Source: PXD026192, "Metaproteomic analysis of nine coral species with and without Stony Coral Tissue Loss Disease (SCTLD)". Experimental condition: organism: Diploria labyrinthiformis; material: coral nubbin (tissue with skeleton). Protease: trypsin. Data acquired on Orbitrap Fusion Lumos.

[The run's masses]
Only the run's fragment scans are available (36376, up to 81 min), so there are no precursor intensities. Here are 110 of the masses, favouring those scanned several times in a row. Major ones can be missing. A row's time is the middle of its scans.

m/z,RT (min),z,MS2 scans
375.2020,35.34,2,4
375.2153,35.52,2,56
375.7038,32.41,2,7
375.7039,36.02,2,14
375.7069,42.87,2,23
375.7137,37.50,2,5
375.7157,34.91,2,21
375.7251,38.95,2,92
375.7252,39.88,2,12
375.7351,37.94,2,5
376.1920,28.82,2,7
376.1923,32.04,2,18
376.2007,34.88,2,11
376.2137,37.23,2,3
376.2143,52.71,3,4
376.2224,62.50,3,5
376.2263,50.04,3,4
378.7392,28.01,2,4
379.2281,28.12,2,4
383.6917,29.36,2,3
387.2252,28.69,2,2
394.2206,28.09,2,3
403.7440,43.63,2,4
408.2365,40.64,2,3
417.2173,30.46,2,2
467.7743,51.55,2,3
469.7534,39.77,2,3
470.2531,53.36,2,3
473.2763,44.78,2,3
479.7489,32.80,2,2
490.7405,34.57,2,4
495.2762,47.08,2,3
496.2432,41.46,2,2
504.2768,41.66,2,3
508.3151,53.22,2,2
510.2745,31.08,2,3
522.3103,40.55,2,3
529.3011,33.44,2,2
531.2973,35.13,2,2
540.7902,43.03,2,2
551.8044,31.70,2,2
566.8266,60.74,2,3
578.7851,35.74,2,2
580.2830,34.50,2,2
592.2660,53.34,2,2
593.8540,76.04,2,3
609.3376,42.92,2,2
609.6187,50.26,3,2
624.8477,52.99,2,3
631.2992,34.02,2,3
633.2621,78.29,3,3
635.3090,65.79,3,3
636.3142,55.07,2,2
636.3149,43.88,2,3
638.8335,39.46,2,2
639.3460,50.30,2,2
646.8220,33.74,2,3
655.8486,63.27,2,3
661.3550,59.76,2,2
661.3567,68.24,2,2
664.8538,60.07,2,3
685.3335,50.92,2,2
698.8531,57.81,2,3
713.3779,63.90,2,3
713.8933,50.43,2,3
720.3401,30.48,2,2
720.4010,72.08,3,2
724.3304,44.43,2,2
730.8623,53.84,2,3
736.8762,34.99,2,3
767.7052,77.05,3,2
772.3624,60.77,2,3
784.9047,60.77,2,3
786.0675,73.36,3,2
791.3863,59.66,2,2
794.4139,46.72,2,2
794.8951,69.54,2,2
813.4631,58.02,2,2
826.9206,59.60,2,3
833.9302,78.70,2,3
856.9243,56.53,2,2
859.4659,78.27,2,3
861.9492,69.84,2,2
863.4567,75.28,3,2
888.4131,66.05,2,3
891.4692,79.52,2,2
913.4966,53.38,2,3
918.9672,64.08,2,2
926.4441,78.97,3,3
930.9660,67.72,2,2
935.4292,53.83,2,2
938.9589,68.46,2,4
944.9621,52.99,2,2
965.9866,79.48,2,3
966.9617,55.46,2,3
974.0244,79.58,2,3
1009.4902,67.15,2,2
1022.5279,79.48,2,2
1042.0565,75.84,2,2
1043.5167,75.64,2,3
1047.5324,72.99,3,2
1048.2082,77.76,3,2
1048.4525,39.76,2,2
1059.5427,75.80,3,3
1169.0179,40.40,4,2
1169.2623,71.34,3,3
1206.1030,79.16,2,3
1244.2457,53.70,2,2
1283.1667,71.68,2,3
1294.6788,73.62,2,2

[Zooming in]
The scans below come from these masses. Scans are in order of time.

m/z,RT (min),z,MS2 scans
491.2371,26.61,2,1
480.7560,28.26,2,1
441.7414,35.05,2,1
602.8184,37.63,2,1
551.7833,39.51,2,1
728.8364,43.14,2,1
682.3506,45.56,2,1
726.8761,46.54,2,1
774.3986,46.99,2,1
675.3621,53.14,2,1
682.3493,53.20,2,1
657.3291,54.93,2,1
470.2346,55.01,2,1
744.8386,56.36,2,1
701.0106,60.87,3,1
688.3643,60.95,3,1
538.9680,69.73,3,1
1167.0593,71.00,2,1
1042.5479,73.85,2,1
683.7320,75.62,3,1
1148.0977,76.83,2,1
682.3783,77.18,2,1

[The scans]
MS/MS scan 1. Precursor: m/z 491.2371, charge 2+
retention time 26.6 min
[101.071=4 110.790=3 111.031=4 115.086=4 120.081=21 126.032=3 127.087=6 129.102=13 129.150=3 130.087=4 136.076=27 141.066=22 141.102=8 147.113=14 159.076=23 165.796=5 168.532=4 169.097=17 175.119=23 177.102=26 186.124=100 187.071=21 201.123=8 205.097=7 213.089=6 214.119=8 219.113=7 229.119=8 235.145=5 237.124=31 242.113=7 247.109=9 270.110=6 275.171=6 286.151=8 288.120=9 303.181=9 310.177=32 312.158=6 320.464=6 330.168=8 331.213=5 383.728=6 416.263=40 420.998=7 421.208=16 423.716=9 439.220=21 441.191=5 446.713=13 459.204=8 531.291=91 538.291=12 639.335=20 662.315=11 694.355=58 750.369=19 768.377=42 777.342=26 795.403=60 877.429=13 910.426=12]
Assigned peaks: 175.12 y1+ | 303.18 y2+ | 416.26 y3+ | 531.29 y4+ | 694.36 y5+ | 795.40 y6+ | 910.43 y7+ | 187.07 b2+ | 288.12 b3+ | 286.15 y2-NH3+ | 446.71 y7-H2O++ | 270.11 b3-H2O+ | 159.08 a2+ | 101.07 Q immonium | 136.08 Y immonium
Candidate peptides:
1. ADTYDIQR 0.50
2. ADTYDLQR 0.50
Leucine and isoleucine cannot be told apart here.

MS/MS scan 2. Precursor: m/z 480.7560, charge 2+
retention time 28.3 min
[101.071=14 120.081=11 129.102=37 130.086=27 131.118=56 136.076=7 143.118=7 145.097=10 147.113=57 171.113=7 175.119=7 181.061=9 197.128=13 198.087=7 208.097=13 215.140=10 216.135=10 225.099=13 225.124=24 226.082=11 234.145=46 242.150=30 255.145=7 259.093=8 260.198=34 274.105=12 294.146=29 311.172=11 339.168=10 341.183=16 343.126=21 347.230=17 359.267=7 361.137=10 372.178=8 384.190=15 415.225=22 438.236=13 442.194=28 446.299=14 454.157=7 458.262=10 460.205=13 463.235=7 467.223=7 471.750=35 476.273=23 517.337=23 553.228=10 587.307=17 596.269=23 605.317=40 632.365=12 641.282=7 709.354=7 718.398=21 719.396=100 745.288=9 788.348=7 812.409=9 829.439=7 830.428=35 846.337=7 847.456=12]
Assigned peaks: 147.11 y1+ | 234.15 y2+ | 347.23 y3+ | 476.27 y4+ | 605.32 y5+ | 718.40 y6+ | 129.10 y1-H2O+ | 130.09 y1-NH3+ | 216.14 y2-H2O+ | 458.26 y4-H2O+ | 587.31 y5-H2O+ | 225.10 b2-H2O+ | 226.08 b2-NH3+ | 339.17 b3-NH3+ | 467.22 b4-H2O+ | 596.27 b5-H2O+ | 709.35 b6-H2O+ | 101.07 a1+ | 471.75 precursor-H2O++ | 372.18 int IEE
Candidate peptides:
1. QNIEELSK 0.99

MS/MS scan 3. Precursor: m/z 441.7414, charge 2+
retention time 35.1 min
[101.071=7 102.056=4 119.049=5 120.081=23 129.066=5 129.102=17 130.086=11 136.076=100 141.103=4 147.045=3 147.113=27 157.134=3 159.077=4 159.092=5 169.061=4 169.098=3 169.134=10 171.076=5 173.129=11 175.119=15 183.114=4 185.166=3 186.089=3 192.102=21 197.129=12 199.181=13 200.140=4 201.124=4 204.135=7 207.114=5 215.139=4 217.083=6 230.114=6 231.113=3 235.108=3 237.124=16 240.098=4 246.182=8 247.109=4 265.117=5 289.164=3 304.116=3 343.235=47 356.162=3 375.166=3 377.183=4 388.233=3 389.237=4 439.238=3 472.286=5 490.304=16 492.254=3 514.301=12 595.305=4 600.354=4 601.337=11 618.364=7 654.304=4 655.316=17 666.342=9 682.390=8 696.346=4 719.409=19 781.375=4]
Assigned peaks: 147.11 y1+ | 246.18 y2+ | 343.24 y3+ | 490.30 y4+ | 618.36 y5+ | 719.41 y6+ | 265.12 b2+ | 129.10 y1-H2O+ | 130.09 y1-NH3+ | 601.34 y5-NH3+ | 247.11 b2-H2O+ | 375.17 b3-H2O+ | 237.12 a2+ | 169.13 int PV-CO | 197.13 int PV | 230.11 int TQ | 377.18 int TQF | 101.07 Q immonium | 120.08 F immonium | 136.08 Y immonium
Candidate peptides:
1. YTQFPVK 0.99

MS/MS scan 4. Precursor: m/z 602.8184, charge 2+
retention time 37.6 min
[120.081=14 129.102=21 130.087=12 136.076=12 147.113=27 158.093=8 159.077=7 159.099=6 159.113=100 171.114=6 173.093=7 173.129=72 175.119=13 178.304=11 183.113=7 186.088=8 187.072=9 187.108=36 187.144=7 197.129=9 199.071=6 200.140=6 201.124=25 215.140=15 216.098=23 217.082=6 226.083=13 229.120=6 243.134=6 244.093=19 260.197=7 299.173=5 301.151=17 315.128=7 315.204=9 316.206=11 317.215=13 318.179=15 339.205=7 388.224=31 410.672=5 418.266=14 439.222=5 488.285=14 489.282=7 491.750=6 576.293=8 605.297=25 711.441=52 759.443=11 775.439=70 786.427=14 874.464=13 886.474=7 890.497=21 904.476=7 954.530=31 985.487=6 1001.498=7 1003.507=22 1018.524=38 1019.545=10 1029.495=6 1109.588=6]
Assigned peaks: 147.11 y1+ | 260.20 y2+ | 317.22 y3+ | 418.27 y4+ | 775.44 y7+ | 388.22 y7++ | 904.48 y8+ | 1018.52 y9+ | 187.11 b2+ | 301.15 b3+ | 129.10 y1-H2O+ | 130.09 y1-NH3+ | 711.44 y7-CH4SO+ | 886.47 y8-H2O+ | 954.53 y9-CH4SO+ | 1001.50 y9-NH3+ | 159.11 a2+
Candidate peptides:
1. SVNEPM(ox)LTGIK 0.95

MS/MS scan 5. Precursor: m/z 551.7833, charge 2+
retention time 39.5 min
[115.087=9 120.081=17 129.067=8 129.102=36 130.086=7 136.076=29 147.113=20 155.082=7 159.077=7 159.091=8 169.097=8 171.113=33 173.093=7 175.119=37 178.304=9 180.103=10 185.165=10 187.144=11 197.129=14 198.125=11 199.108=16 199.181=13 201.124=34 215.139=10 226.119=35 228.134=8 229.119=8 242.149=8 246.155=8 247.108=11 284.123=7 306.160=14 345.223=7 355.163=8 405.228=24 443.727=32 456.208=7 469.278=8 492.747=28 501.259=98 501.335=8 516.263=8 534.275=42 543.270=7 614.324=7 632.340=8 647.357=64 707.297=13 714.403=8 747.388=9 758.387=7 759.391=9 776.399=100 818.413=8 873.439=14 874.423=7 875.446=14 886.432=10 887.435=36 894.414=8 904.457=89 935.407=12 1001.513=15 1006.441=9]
Assigned peaks: 175.12 y1+ | 534.28 y4+ | 647.36 y5+ | 776.40 y6+ | 904.46 y7+ | 1001.51 y8+ | 501.26 y8++ | 199.11 b2+ | 456.21 b4+ | 516.26 y4-H2O+ | 758.39 y6-H2O+ | 887.44 y7-NH3+ | 443.73 y7-H2O++ | 492.75 y8-NH3++ | 171.11 a2+ | 543.27 precursor-NH3++ | 198.13 int PQ-CO | 201.12 int VE-CO | 226.12 int PQ | 229.12 int VE | 355.16 int PQE
Candidate peptides:
1. TPQELMVER 0.99

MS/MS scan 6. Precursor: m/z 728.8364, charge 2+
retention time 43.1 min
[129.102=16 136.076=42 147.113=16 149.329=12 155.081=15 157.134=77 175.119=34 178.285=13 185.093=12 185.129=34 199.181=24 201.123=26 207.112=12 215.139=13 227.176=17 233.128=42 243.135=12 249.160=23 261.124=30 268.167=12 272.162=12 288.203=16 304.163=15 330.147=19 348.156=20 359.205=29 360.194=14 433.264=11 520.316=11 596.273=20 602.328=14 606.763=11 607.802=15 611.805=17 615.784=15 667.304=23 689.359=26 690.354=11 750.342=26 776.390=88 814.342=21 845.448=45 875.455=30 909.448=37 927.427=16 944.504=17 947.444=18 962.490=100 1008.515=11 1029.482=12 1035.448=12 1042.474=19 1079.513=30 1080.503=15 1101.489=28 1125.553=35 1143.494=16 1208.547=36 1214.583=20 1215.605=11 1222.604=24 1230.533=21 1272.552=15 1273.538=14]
Assigned peaks: 175.12 y1+ | 304.16 y2+ | 596.27 y4+ | 667.30 y5+ | 814.34 y6+ | 927.43 y7+ | 1143.49 y9+ | 1272.55 y10+ | 185.13 b2+ | 750.34 y6-CH4SO+ | 1208.55 y10-CH4SO+ | 157.13 a2+ | 136.08 Y immonium
Candidate peptides:
1. AIETDIM(ox)AYEER 0.99

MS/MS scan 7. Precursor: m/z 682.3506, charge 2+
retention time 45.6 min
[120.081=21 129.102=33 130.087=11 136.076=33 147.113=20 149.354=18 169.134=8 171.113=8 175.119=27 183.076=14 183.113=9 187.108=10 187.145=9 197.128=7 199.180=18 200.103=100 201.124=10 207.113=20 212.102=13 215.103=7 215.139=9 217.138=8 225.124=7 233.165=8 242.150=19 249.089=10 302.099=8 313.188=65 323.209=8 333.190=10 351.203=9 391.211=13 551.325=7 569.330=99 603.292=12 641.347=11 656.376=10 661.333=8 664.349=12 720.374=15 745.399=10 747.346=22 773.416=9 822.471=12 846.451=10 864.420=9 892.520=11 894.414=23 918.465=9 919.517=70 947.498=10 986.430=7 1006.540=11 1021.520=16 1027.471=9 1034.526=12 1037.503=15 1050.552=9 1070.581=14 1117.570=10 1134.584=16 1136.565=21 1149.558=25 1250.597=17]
Assigned peaks: 175.12 y1+ | 846.45 y7+ | 947.50 y8+ | 1034.53 y9+ | 1149.56 y10+ | 1250.60 y11+ | 215.14 b2+ | 197.13 b2-H2O+ | 187.15 a2+
Candidate peptides:
1. ITDSTMLQGIER 0.90

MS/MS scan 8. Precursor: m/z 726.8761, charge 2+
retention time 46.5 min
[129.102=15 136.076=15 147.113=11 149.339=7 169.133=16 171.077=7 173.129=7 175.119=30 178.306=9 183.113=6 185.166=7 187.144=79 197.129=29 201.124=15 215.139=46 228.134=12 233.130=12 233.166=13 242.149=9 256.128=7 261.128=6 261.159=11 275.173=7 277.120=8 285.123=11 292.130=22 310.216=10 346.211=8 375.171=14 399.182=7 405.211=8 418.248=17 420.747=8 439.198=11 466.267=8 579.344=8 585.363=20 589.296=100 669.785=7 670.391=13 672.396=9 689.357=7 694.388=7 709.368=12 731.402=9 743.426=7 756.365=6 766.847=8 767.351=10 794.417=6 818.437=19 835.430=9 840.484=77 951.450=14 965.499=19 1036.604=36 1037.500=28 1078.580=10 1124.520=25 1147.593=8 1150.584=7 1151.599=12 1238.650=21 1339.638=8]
Assigned peaks: 147.11 y1+ | 275.17 y3+ | 346.21 y4+ | 731.40 y8+ | 818.44 y9+ | 965.50 y10+ | 1078.58 y11+ | 228.13 b2+ | 375.17 b3+ | 129.10 y1-H2O+
Candidate peptides:
1. INM(ox)LFSGTNIAAGK 0.90

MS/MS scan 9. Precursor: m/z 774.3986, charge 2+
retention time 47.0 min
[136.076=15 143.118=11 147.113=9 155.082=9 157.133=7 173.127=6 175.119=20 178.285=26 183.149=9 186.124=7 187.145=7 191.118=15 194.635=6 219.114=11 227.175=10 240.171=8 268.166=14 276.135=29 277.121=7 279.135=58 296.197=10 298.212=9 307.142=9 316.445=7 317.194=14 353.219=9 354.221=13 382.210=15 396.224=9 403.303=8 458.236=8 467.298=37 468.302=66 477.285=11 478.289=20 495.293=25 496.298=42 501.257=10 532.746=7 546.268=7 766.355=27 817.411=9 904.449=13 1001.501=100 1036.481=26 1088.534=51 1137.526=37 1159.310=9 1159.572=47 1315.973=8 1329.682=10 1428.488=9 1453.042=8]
Assigned peaks: 175.12 y1+ | 317.19 y3+ | 817.41 y8+ | 904.45 y9+ | 1001.50 y10+ | 501.26 y10++ | 1088.53 y11+ | 1159.57 y12+ | 1329.68 y14+ | 219.11 b2+ | 276.14 b3+ | 191.12 a2+
Candidate peptides:
1. AFGLASPSTNGIDAAR 0.99

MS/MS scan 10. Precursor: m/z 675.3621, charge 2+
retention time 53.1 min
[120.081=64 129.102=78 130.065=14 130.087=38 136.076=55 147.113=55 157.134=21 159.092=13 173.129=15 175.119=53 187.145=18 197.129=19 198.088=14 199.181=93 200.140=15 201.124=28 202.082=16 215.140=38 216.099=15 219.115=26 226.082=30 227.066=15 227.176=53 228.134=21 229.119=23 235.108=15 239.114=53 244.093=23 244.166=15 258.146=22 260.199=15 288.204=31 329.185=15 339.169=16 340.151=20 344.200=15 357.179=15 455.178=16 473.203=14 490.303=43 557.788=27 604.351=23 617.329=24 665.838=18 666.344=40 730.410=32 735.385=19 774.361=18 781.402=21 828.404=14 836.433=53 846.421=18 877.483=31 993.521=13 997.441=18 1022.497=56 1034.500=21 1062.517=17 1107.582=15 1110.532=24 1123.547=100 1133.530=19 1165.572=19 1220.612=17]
Assigned peaks: 147.11 y1+ | 490.30 y4+ | 604.35 y5+ | 735.39 y6+ | 836.43 y7+ | 1022.50 y9+ | 1123.55 y10+ | 227.18 b2+ | 129.10 y1-H2O+ | 130.09 y1-NH3+ | 199.18 a2+ | 344.20 int PFV | 120.08 F immonium
Candidate peptides:
1. ILTGETMNPFVK 0.99

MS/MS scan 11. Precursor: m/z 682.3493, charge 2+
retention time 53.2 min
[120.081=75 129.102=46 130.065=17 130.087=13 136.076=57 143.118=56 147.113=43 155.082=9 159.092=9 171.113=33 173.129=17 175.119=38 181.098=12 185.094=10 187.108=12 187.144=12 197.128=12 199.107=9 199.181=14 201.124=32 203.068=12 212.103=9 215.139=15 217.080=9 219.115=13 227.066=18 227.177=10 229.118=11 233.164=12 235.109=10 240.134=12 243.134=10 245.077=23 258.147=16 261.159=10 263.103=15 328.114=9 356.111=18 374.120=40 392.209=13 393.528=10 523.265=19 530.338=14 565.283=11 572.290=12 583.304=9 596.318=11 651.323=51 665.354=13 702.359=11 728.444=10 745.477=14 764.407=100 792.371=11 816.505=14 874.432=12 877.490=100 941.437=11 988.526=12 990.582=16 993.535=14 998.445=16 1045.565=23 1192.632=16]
Assigned peaks: 175.12 y1+ | 523.27 y4+ | 651.32 y5+ | 764.41 y6+ | 877.49 y7+ | 990.58 y8+ | 245.08 b2+ | 374.12 b3+ | 227.07 b2-H2O+ | 356.11 b3-H2O+ | 217.08 a2+ | 120.08 F immonium
Candidate peptides:
1. EDEILLQNFSR 0.99

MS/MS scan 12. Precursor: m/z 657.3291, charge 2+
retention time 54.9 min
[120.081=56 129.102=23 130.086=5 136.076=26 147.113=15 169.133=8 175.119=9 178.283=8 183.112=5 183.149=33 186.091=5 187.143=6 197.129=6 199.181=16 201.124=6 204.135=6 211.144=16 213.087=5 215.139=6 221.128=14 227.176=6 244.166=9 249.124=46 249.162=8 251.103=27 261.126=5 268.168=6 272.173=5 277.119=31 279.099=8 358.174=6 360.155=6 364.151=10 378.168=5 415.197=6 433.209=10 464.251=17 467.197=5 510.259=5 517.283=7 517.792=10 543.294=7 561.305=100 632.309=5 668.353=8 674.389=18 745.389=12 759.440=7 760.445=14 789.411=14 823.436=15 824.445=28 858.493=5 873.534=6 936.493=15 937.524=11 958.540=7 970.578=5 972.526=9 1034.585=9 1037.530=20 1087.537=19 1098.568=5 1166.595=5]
Assigned peaks: 147.11 y1+ | 204.14 y2+ | 464.25 y4+ | 561.31 y5+ | 674.39 y6+ | 789.41 y7+ | 936.49 y8+ | 1037.53 y9+ | 277.12 b2+ | 378.17 b3+ | 129.10 y1-H2O+ | 130.09 y1-NH3+ | 360.16 b3-H2O+ | 249.12 a2+ | 183.15 int LP-CO | 211.14 int LP | 261.13 int PY | 364.15 int TFD | 415.20 int PPYG | 120.08 F immonium | 136.08 Y immonium
Candidate peptides:
1. FETFDLPPYGK 0.99

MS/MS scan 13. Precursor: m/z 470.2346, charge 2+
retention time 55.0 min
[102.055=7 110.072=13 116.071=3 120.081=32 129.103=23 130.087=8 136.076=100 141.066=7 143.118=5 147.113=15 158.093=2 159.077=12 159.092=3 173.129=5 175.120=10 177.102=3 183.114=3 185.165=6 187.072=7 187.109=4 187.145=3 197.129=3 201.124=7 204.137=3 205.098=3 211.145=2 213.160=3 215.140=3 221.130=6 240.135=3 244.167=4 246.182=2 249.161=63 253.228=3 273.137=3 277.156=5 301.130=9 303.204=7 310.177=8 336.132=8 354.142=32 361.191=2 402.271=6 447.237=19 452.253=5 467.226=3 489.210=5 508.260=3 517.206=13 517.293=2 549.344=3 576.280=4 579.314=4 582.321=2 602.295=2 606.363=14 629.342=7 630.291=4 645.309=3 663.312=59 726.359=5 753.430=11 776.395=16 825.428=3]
Assigned peaks: 147.11 y1+ | 310.18 y2+ | 447.24 y3+ | 576.28 y4+ | 663.31 y5+ | 776.40 y6+ | 277.16 b2+ | 630.29 b5+ | 129.10 y1-H2O+ | 130.09 y1-NH3+ | 249.16 a2+ | 602.30 a5+ | 173.13 int IS-CO | 183.11 int IS-H2O | 201.12 int IS | 273.14 int HY-CO | 301.13 int HY | 336.13 int SEH-H2O | 354.14 int SEH | 467.23 int ISEH | 517.21 int SEHY | 102.06 E immonium | 110.07 H immonium | 136.08 Y immonium
Candidate peptides:
1. YISEHYK 0.99

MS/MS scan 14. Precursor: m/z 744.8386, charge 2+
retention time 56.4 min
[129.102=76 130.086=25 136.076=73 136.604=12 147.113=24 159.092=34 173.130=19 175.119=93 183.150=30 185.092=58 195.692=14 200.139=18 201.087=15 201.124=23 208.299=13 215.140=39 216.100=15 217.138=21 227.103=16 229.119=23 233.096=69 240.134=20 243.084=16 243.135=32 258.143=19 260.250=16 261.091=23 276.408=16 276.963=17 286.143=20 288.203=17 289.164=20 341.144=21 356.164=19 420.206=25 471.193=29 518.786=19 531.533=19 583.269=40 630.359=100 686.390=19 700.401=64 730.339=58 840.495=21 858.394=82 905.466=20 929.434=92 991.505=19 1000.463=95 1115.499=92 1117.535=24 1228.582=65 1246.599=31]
Assigned peaks: 175.12 y1+ | 289.16 y2+ | 583.27 y4+ | 730.34 y5+ | 858.39 y6+ | 929.43 y7+ | 1000.46 y8+ | 1115.50 y9+ | 1228.58 y10+ | 261.09 b2+ | 243.08 b2-H2O+ | 356.16 b3-H2O+ | 471.19 b4-H2O+ | 233.10 a2+ | 201.12 int LD-CO | 229.12 int LD
Candidate peptides:
1. EMLDAAQFFM(ox)NR 0.99

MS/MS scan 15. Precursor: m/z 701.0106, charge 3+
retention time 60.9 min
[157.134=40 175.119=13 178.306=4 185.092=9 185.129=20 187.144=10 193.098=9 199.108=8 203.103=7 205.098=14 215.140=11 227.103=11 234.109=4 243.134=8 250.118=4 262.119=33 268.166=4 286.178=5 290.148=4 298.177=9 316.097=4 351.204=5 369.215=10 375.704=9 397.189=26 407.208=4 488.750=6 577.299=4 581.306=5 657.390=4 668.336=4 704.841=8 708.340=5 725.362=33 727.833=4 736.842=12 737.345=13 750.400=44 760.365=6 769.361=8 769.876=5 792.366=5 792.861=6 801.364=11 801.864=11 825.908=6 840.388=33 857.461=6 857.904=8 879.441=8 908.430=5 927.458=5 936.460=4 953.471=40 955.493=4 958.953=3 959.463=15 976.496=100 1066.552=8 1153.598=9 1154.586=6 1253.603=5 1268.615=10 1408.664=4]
Assigned peaks: 175.12 y1+ | 750.40 y6+ | 375.70 y6++ | 879.44 y7+ | 736.84 y12++ | 801.36 y13++ | 857.90 y14++ | 488.75 y8-H2O++ | 727.83 y12-H2O++ | 792.37 y13-H2O++ | 792.86 y13-NH3++ | 737.35 y12++ iso1 | 801.86 y13++ iso1
Candidate peptides:
1. VADVIEEVSYDEGEYIIR selected as M+2 0.35

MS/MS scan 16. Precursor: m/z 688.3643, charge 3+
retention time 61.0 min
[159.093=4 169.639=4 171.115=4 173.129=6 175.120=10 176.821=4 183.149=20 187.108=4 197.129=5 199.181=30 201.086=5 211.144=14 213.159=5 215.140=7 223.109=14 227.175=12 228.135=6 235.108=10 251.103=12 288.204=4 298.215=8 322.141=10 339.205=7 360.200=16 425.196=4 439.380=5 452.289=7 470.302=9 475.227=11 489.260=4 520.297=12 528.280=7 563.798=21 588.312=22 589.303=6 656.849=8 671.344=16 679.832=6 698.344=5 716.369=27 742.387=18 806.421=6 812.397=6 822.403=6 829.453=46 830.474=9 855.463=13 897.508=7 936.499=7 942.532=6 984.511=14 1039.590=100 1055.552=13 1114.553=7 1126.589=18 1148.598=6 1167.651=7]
Assigned peaks: 671.34 y6+ | 742.39 y7+ | 855.46 y8+ | 984.51 y9+ | 1055.55 y10+ | 528.28 y10++ | 1126.59 y11+ | 563.80 y11++ | 227.18 b2+ | 679.83 y13-H2O++ | 199.18 a2+ | 322.14 int SYA
Candidate peptides:
1. LLM(ox)ANKSYAAEIAHNVSSK 0.90

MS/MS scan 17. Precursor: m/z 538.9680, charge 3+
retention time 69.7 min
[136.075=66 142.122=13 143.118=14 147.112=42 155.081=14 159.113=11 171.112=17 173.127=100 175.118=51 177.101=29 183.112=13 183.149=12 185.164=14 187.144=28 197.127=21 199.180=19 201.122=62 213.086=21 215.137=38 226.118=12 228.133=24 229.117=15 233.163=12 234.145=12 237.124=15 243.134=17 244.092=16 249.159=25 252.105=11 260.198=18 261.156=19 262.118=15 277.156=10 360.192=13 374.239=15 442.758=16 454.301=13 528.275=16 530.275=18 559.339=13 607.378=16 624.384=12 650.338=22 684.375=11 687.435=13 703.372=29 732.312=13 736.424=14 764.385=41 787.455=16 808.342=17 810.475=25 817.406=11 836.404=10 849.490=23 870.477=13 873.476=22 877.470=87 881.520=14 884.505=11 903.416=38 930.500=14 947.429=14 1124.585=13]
Assigned peaks: 147.11 y1+ | 260.20 y2+ | 374.24 y3+ | 624.38 y5+ | 810.48 y7+ | 881.52 y8+ | 1124.59 y10+ | 215.14 b2+ | 197.13 b2-H2O+ | 360.19 b3-H2O+ | 187.14 a2+ | 136.08 Y immonium
Candidate peptides:
1. LTYLNEASVLHNLK 0.99

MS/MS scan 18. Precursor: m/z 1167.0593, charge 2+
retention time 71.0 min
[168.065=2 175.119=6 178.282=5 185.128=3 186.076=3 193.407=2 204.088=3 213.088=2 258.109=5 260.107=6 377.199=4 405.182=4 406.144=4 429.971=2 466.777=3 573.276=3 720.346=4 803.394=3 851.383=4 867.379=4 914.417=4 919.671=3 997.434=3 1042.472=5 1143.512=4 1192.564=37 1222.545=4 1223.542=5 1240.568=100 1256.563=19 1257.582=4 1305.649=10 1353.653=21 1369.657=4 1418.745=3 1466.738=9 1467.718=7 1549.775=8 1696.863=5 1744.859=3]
Assigned peaks: 175.12 y1+ | 377.20 y3+ | 914.42 y8+ | 1042.47 y10+ | 1143.51 y11+ | 1240.57 y12+ | 1353.65 y13+ | 1466.74 y14+ | 185.13 b2+ | 573.28 b5+ | 720.35 b6+ | 867.38 b7+ | 1222.55 y12-H2O+ | 1223.54 y12-NH3+ | 1549.78 y15-CH4SO+ | 258.11 int QE | 260.11 int MQ | 405.18 int QEF
Candidate peptides:
1. LAMQEFM(ox)LLPTGASSFSEAMR 0.98

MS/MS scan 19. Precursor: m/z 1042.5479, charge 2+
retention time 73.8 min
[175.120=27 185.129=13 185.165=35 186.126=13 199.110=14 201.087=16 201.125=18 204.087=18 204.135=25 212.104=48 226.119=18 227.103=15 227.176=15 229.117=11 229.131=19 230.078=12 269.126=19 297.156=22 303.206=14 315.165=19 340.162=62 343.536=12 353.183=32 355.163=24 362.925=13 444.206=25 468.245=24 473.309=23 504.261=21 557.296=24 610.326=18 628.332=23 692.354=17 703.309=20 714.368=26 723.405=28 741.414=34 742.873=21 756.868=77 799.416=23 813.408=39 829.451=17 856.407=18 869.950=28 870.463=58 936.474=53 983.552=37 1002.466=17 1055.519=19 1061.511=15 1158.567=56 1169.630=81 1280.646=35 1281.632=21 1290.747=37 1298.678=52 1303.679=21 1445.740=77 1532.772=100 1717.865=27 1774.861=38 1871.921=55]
Assigned peaks: 714.37 y6+ | 870.46 y7+ | 983.55 y8+ | 1169.63 y9+ | 1298.68 y10+ | 1445.74 y11+ | 1532.77 y12+ | 1717.87 y14+ | 1774.86 y15+ | 1871.92 y16+ | 936.47 y16++ | 229.12 y2-H2O+ | 1280.65 y10-H2O+ | 1281.63 y10-NH3+ | 185.17 a2+ | 212.10 int PGG | 340.16 int PGGQ | 355.16 int PQE | 468.25 int PQEI
Candidate peptides:
1. VLPGGQSFEWLRPQEILD 0.99

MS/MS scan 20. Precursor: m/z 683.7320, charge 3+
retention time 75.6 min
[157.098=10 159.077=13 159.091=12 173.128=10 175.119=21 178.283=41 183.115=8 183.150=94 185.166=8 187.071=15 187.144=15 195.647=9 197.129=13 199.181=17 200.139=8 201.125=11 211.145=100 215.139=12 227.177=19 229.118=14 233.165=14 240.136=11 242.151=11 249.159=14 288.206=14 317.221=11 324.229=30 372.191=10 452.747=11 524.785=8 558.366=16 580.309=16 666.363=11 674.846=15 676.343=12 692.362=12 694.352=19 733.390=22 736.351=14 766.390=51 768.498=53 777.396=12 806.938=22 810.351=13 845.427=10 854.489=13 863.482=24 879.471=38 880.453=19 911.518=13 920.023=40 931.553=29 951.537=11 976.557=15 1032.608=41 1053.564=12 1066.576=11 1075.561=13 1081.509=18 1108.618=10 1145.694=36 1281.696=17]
Assigned peaks: 317.22 y3+ | 558.37 y5+ | 768.50 y7+ | 931.55 y8+ | 1032.61 y9+ | 1145.69 y10+ | 806.94 y15++ | 863.48 y16++ | 920.02 y17++ | 976.56 y18++ | 211.15 b2+ | 324.23 b3+ | 452.75 b9++ | 1281.70 b12+ | 911.52 y17-NH3++ | 183.15 a2+ | 187.14 int TI-CO | 197.13 int TI-H2O | 199.18 int LI-CO | 215.14 int TI | 227.18 int LI | 242.15 int LQ
Candidate peptides:
1. PLILGGDHTITYPILQGIK 0.99

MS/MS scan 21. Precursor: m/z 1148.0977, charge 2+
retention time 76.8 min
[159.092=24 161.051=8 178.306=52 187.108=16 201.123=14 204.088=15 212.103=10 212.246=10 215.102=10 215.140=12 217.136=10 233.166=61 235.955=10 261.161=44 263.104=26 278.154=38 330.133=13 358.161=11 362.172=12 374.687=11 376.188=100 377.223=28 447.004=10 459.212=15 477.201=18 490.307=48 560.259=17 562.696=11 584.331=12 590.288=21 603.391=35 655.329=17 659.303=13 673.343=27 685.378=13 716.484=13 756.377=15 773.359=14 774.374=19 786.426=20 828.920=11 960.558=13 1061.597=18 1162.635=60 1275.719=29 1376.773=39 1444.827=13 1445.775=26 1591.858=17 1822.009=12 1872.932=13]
Assigned peaks: 278.15 y2+ | 377.22 y3+ | 490.31 y4+ | 603.39 y5+ | 716.48 y6+ | 960.56 y8+ | 1061.60 y9+ | 1162.64 y10+ | 1275.72 y11+ | 1376.77 y12+ | 1591.86 y14+ | 261.16 b2+ | 376.19 b3+ | 590.29 b5+ | 773.36 b7-H2O+ | 233.17 a2+ | 187.11 int DV-CO | 215.10 int DV | 215.14 int TI | 263.10 int FD | 330.13 int DVD | 358.16 int DEL | 362.17 int FDV | 459.21 int TDEL | 477.20 int FDVD
Candidate peptides:
1. IFDVDNSQTITTDELLLVMK 0.99

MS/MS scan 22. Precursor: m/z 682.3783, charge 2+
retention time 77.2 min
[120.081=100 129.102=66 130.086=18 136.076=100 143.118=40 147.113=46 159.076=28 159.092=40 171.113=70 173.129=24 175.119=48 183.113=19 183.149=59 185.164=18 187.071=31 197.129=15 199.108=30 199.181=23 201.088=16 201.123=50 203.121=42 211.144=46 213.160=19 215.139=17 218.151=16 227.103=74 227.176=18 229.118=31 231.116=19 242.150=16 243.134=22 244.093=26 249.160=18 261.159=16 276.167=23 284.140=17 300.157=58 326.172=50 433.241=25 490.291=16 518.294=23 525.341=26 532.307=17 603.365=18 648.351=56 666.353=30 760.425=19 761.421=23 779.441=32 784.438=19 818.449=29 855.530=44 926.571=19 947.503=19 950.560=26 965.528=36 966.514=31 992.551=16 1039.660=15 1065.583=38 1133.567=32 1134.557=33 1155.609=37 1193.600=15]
Assigned peaks: 147.11 y1+ | 218.15 y2+ | 648.35 y5+ | 761.42 y6+ | 818.45 y7+ | 965.53 y8+ | 171.11 b2+ | 300.16 b3+ | 129.10 y1-H2O+ | 130.09 y1-NH3+ | 201.12 y2-NH3+ | 143.12 a2+ | 120.08 F immonium | 159.09 W immonium
Candidate peptides:
1. VAEVFGLPWFAK 0.99

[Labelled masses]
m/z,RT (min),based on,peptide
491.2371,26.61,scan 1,ADTYDIQR (I or L uncertain)
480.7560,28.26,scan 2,QNIEELSK
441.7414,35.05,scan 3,YTQFPVK
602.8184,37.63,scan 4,SVNEPM(ox)LTGIK
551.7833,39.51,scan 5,TPQELMVER
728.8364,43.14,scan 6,AIETDIM(ox)AYEER
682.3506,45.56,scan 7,ITDSTMLQGIER
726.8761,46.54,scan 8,INM(ox)LFSGTNIAAGK
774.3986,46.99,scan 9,AFGLASPSTNGIDAAR
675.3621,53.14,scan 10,ILTGETMNPFVK
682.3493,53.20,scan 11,EDEILLQNFSR
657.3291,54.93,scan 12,FETFDLPPYGK
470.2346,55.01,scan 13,YISEHYK
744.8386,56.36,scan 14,EMLDAAQFFM(ox)NR
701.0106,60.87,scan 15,VADVIEEVSYDEGEYIIR selected as M+2 (only a guess)
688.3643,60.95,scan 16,LLM(ox)ANKSYAAEIAHNVSSK
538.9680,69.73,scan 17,LTYLNEASVLHNLK
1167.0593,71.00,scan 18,LAMQEFM(ox)LLPTGASSFSEAMR
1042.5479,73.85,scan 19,VLPGGQSFEWLRPQEILD
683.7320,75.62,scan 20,PLILGGDHTITYPILQGIK
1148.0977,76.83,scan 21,IFDVDNSQTITTDELLLVMK
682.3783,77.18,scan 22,VAEVFGLPWFAK